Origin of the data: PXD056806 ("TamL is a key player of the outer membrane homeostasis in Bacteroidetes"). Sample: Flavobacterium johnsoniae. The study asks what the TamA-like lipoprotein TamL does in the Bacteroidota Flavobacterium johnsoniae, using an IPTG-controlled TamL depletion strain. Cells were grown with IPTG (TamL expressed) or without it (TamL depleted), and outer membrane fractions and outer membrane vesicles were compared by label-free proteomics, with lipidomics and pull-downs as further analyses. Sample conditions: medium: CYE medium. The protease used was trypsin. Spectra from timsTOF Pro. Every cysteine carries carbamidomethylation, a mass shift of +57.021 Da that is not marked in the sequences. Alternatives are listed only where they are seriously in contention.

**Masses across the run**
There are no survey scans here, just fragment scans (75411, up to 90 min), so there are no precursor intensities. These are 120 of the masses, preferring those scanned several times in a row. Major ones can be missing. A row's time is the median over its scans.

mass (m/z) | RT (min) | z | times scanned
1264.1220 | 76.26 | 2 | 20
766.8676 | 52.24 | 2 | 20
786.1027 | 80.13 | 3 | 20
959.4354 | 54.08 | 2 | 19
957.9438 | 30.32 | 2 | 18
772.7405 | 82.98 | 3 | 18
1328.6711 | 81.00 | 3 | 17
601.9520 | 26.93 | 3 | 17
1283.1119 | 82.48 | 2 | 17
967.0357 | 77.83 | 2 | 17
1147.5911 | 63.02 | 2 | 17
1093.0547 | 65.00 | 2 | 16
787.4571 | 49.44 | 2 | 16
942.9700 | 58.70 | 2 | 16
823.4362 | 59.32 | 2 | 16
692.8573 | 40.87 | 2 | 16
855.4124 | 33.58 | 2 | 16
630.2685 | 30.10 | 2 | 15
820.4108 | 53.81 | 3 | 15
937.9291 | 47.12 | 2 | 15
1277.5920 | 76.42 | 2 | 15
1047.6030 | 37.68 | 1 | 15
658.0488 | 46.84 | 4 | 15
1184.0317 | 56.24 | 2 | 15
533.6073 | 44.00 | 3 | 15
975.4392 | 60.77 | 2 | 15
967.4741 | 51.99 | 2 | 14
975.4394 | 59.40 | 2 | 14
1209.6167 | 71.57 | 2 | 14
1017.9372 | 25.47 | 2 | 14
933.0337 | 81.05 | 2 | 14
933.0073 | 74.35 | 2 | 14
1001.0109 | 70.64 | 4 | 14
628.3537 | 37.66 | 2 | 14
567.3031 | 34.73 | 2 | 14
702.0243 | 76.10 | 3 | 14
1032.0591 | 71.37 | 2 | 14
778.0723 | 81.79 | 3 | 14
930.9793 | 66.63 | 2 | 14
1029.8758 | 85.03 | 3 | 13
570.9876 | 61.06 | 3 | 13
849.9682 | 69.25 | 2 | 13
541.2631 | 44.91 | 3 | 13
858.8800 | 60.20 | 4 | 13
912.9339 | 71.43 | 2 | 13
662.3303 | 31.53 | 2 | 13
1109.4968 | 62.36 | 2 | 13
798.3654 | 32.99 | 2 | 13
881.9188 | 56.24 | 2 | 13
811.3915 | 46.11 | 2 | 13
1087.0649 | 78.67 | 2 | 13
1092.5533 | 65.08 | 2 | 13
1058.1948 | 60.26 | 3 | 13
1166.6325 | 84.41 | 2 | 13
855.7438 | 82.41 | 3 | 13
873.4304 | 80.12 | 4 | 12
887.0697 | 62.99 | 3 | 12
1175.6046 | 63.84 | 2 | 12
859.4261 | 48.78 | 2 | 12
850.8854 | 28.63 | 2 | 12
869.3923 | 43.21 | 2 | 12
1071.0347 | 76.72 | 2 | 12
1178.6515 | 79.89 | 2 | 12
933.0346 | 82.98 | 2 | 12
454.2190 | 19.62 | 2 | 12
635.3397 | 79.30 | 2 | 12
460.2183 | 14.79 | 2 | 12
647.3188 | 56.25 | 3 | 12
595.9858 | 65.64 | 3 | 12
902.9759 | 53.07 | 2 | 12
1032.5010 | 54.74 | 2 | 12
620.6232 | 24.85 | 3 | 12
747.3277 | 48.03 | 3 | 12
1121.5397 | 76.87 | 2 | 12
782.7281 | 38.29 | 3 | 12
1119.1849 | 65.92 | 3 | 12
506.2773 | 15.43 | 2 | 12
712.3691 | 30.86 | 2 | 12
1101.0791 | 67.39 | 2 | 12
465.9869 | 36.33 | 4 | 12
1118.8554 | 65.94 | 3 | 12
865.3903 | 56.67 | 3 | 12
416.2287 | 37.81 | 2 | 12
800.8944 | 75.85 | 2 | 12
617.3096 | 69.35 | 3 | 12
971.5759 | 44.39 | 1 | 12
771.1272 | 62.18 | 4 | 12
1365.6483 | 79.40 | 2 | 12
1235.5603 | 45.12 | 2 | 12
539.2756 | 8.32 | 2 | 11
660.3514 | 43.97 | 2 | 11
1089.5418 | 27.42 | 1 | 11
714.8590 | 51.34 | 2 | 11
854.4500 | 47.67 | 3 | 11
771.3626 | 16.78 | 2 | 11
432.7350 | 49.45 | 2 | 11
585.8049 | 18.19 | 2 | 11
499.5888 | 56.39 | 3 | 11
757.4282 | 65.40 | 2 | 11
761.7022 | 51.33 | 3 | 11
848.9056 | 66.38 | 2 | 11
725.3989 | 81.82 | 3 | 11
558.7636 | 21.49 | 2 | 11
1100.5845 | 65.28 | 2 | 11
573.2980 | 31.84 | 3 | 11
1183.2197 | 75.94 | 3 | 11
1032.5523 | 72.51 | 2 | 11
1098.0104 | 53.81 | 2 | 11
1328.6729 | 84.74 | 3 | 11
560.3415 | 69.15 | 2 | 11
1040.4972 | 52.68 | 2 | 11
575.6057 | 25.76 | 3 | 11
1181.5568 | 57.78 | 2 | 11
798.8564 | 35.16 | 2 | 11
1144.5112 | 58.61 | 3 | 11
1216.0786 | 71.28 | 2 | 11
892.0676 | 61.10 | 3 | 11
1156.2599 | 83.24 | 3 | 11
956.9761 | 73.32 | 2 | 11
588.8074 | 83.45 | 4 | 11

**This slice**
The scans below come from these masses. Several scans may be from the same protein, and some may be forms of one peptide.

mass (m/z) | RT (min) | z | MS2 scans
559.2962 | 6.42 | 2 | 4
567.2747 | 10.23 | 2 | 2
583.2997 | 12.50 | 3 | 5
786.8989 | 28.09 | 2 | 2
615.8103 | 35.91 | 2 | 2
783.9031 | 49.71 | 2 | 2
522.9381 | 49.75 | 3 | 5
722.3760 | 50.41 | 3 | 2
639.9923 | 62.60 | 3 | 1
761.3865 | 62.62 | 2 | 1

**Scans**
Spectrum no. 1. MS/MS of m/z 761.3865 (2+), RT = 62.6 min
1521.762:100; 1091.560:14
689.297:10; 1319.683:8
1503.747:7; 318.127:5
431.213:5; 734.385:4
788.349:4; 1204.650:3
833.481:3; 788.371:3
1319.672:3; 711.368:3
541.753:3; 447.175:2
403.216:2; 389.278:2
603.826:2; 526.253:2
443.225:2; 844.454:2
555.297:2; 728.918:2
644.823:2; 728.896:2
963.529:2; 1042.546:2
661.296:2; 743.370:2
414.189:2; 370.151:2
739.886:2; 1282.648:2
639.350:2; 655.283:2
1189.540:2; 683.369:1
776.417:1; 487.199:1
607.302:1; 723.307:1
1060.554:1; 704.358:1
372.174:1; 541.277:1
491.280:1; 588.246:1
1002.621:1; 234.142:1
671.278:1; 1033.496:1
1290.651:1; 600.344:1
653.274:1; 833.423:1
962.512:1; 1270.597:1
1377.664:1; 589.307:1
Likeliest peptide: TTDIEEVKDSAVSK 99%
From: Late embryogenesis abundant protein (SAMN05444388_101126, A0A1M6RQP1)
Annotation:
234.142,y2
318.127,b3
372.174,int. IEE
403.216,a4
431.213,b4
487.199,int. DIEE
491.280,y5
644.823,b12²⁺
671.278,b6-H2O
689.297,b6
788.371,b7
833.481,y8
962.512,y9
1091.560,y10
1189.540,b11
1204.650,y11
1270.597,b12-H2O
1319.672,y12
1521.762,parent

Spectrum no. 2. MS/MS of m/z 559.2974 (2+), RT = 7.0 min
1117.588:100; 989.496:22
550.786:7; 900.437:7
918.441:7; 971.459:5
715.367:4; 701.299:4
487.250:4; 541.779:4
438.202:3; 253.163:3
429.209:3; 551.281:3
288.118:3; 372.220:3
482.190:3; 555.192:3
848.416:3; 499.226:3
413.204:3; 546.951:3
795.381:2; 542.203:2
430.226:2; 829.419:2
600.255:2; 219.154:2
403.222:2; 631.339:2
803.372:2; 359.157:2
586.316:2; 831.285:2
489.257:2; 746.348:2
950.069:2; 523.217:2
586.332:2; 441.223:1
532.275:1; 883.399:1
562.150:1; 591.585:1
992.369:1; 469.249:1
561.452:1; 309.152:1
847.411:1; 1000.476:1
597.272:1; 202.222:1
Likeliest peptide: KAATDVENAAK 99%
From: Late embryogenesis abundant protein (SAMN05444388_101126, A0A1M6RQP1)
Annotation:
253.163,b3-H2O
288.118,int. ATD
359.157,int. AATD
372.220,b4
403.222,y4
469.249,b5-H2O
487.250,b5
532.275,y5
550.786,parent-NH3²⁺
586.316,b6
631.339,y6
715.367,b7
829.419,b8
847.411,y8
883.399,b9-NH3
900.437,b9
918.441,y9
989.496,y10

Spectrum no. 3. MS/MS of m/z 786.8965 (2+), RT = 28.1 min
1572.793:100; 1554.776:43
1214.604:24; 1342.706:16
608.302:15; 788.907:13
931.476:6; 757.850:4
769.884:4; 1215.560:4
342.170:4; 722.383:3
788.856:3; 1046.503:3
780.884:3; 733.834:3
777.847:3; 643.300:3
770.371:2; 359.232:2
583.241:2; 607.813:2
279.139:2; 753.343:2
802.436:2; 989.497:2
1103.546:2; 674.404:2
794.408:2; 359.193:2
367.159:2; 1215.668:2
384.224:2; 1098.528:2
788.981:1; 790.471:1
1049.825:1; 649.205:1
Likeliest peptide: ETKPADEELTLGNR 90%
From: Late embryogenesis abundant protein (SAMN05444388_101126, A0A1M6RQP1)
Annotation:
342.170,b3-NH3
359.193,b3
607.813,y11²⁺
722.383,y13²⁺
753.343,b7-H2O
802.436,y7
931.476,y8
1046.503,y9
1214.604,y11
1342.706,y12
1572.793,parent

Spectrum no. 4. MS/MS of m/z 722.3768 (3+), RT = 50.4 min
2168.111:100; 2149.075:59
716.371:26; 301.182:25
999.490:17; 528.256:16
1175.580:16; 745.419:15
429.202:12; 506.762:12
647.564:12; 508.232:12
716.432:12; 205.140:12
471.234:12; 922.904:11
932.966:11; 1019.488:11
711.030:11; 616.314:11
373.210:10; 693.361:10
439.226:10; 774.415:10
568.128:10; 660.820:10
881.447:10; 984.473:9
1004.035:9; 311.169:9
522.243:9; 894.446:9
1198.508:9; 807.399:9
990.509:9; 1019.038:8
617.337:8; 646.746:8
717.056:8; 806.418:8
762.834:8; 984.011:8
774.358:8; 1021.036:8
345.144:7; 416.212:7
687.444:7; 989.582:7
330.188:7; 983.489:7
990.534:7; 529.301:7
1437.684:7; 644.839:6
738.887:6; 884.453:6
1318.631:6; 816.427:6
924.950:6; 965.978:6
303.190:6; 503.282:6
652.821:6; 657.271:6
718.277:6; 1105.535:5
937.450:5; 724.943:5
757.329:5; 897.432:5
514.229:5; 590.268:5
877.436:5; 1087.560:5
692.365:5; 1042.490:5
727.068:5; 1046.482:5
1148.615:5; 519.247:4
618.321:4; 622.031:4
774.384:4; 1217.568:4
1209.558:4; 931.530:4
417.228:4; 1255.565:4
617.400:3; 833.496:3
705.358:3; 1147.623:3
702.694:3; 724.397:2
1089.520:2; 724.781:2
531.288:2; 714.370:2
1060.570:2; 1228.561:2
Likeliest peptide: KAESLYNALDESVKNTTPGK 99%
From: DUF4369 domain-containing protein (SAMN05444388_107100, A0A1M5QN41)
Annotation:
301.182,y3
311.169,b3-H2O
373.210,y7²⁺
416.212,b4
439.226,b8²⁺
503.282,y5
529.301,b5
617.337,y6
644.839,y12²⁺
692.365,b6
716.371,parent-H2O³⁺
745.419,y7
806.418,b7
877.436,b8
931.530,y9
932.966,b17²⁺
983.489,y18²⁺
990.534,b9
1060.570,y10
1087.560,b10-H2O
1105.535,b10
1175.580,y11
1217.568,b11-NH3

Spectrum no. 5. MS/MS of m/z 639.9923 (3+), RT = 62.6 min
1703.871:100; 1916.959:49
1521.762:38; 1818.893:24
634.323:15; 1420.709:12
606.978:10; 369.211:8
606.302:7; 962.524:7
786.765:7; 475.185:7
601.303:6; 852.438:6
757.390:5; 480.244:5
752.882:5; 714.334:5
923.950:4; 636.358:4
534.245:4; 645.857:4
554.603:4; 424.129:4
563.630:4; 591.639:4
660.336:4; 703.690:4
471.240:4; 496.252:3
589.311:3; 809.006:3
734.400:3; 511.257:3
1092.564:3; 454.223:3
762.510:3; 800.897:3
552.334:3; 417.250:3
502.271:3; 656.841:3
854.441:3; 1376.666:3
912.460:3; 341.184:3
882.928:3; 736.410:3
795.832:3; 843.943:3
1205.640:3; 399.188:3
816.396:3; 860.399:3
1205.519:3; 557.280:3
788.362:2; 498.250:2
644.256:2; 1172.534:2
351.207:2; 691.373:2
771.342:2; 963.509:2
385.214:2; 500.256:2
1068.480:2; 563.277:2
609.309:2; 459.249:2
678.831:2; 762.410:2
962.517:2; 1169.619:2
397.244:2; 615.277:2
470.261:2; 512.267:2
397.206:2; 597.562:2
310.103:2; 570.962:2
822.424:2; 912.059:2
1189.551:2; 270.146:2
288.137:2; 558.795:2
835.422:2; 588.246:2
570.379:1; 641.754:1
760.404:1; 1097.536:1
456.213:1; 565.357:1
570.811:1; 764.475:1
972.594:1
Likeliest peptide: VDS(-18.01)LTTDIEEVKDSAVSK 70%; or VDSLT(-18.01)TDIEEVKDSAVSK 15%
Too few site-determining ions to place the modification firmly.
From: Late embryogenesis abundant protein (SAMN05444388_101126, A0A1M6RQP1)
Annotation under the best match:
369.211,a4
397.206,b4
399.188,int. DS(-18.01)LT
470.261,a5
471.240,int. IEEV
480.244,b5-H2O
498.250,b5
606.302,y6
634.323,parent-NH3³⁺
656.841,b12²⁺
660.336,y12²⁺
714.334,b7
734.400,y7
752.882,y14-NH3²⁺
852.438,y16²⁺
962.517,y9
1420.709,y13
1521.762,y14
1703.871,y16
1818.893,y17

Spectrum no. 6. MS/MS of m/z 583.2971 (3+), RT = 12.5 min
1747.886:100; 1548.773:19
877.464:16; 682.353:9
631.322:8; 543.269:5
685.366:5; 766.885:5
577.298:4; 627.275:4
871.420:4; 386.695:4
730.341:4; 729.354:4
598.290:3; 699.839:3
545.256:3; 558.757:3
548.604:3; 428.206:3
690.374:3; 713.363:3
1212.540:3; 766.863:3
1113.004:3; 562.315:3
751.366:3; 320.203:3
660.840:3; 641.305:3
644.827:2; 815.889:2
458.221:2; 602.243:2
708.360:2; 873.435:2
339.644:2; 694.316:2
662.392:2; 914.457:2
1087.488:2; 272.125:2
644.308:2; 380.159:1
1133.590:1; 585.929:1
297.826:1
Likeliest peptide: AKDATQNAATDVKDATK 90%
From: Late embryogenesis abundant protein (SAMN05444388_101126, A0A1M6RQP1)
Annotation:
458.221,int. DVKD
562.315,y5
577.298,parent-H2O³⁺
598.290,b6-NH3
631.322,y12²⁺
708.360,y14-H2O²⁺
729.354,b7
871.420,b9
877.464,y8
1087.488,b11
1133.590,y11
1548.773,y15
1747.886,parent

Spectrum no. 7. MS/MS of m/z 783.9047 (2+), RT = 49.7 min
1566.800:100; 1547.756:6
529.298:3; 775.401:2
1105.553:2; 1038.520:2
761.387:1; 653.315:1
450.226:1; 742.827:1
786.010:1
Likeliest peptide: KAESLYNALDESVK 60%
From: DUF4369 domain-containing protein (SAMN05444388_107100, A0A1M5QN41), if the peptide is right
Annotation:
529.298,b5
775.401,parent-NH3²⁺
1038.520,y9
1105.553,b10
1566.800,parent

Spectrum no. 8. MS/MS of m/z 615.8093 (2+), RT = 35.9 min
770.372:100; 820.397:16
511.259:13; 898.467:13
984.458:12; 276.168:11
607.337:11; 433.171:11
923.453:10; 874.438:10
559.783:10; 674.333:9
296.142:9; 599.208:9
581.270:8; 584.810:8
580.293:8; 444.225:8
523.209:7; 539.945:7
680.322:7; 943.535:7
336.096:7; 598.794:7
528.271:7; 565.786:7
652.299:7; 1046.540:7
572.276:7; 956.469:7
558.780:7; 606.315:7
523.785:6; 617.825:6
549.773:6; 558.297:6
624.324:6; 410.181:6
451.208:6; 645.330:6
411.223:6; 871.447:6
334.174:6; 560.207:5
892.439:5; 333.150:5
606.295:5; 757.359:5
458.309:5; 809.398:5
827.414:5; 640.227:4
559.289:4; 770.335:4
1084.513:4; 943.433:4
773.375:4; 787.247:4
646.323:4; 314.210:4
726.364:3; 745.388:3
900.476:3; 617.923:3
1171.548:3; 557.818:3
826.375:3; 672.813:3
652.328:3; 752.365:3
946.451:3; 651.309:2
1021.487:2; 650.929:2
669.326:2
Likeliest peptide: ANFKPDFYTK 99%
From: CarboxypepD_reg-like domain-containing protein (SAMN05444388_101132, A0A1M5FW68)
Annotation:
411.223,y3
444.225,b4-NH3
580.293,y9²⁺
752.365,y6-H2O
770.372,y6
820.397,b7
898.467,y7
1084.513,b9

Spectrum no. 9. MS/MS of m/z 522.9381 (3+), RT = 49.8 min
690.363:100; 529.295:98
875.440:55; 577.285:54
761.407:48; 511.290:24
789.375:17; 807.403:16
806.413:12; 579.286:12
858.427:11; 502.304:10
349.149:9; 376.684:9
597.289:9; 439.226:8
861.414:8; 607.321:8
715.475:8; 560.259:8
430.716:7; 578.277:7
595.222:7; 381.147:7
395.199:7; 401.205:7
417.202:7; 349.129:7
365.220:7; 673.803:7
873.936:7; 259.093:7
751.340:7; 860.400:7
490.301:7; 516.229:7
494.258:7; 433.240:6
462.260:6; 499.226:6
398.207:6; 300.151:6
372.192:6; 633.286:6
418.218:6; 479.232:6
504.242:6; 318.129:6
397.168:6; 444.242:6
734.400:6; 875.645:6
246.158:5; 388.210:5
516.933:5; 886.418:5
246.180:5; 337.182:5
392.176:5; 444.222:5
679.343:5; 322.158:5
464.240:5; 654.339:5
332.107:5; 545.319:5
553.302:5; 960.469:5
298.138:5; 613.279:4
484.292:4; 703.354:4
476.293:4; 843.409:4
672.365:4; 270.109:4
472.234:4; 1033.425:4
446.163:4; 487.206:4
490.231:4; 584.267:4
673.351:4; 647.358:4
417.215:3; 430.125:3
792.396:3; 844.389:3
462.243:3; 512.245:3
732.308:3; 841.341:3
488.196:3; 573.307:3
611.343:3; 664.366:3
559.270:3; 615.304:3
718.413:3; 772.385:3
Compared with scan 4, the neutral mass is about 598.32 Da lighter. Shared peaks include that scan's b5, b7 and b8²⁺. Moved by the same mass: scan 4's y10 to 462.260 (y4 here).
Likeliest peptide: KAESLYNALDESVK 99%
From: DUF4369 domain-containing protein (SAMN05444388_107100, A0A1M5QN41)
Annotation:
246.180,y2
332.107,int. DES
349.149,int. YNA
395.199,b7-NH3²⁺
398.207,b4-H2O
401.205,int. AESL
430.716,b8-NH3²⁺
439.226,b8²⁺
444.242,y4-H2O
462.260,y4
511.290,b5-H2O
516.933,parent-H2O³⁺
529.295,b5
559.270,y5-H2O
560.259,y5-NH3
577.285,y5
672.365,y6-H2O
673.351,y6-NH3
690.363,y6
761.407,y7
789.375,b7-NH3
806.413,b7
858.427,y8-NH3
860.400,b8-NH3
875.440,y8

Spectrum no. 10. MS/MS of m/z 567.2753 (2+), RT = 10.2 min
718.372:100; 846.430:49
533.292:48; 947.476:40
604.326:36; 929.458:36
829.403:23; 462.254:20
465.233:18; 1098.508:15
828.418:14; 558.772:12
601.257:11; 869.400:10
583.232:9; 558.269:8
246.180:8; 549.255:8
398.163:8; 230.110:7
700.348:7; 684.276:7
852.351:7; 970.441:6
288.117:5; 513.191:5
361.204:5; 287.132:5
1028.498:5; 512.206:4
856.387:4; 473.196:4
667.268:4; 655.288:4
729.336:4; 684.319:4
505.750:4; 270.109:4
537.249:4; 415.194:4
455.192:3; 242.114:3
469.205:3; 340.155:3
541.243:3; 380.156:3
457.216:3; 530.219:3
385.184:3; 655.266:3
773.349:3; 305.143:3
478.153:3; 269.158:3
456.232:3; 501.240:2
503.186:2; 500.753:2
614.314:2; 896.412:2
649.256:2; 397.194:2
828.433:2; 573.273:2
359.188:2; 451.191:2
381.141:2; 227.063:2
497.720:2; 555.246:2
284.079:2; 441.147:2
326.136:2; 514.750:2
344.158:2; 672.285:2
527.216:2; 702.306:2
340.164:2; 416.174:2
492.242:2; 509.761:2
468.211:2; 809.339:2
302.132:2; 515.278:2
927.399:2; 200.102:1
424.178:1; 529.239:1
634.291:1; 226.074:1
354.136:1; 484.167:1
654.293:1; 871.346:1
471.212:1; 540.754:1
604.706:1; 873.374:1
Likeliest peptide: DATQNAATDVK 99%
From: Late embryogenesis abundant protein (SAMN05444388_101126, A0A1M6RQP1)
Annotation:
246.180,y2
270.109,b3-H2O
288.117,b3
344.158,int. TQN
361.204,y3
385.184,int. QNAA
398.163,b4-H2O
415.194,int. ATQN
416.174,b4
462.254,y4
465.233,y9-H2O²⁺
500.753,y10-H2O²⁺
501.240,y10-NH3²⁺
509.761,y10²⁺
512.206,b5-H2O
513.191,b5-NH3
515.278,y5-H2O
530.219,b5
533.292,y5
558.269,parent-H2O²⁺
601.257,b6
604.326,y6
655.266,b7-NH3
672.285,b7
718.372,y7
773.349,b8
828.418,y8-H2O
829.403,y8-NH3
846.430,y8
871.346,b9-NH3
929.458,y9-H2O
947.476,y9

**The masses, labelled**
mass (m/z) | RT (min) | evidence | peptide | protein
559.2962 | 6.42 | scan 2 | KAATDVENAAK | Late embryogenesis abundant protein (A0A1M6RQP1)
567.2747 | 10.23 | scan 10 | DATQNAATDVK | Late embryogenesis abundant protein (A0A1M6RQP1)
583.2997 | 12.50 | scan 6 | AKDATQNAATDVKDATK | Late embryogenesis abundant protein (A0A1M6RQP1)
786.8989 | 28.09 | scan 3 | ETKPADEELTLGNR | Late embryogenesis abundant protein (A0A1M6RQP1)
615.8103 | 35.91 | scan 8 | ANFKPDFYTK | CarboxypepD_reg-like domain-containing protein (A0A1M5FW68)
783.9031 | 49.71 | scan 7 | KAESLYNALDESVK (uncertain) | DUF4369 domain-containing protein (A0A1M5QN41), if the peptide is right
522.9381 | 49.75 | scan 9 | KAESLYNALDESVK | DUF4369 domain-containing protein (A0A1M5QN41)
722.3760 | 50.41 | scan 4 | KAESLYNALDESVKNTTPGK | DUF4369 domain-containing protein (A0A1M5QN41)
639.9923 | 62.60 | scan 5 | VDS(-18.01)LTTDIEEVKDSAVSK (site uncertain) | Late embryogenesis abundant protein (A0A1M6RQP1)
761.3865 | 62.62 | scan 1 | TTDIEEVKDSAVSK | Late embryogenesis abundant protein (A0A1M6RQP1)

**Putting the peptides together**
- Scans 1, 2, 3, 5, 6 and 10: 6 peptides of Late embryogenesis abundant protein (SAMN05444388_101126, A0A1M6RQP1). These scans cover residues 25-56 and 64-91 of its 132 residues.
- Scans 4 and 9: 2 peptides of DUF4369 domain-containing protein (SAMN05444388_107100, A0A1M5QN41). These scans cover residues 209-228 of its 253 residues. Scan 7 may belong here too.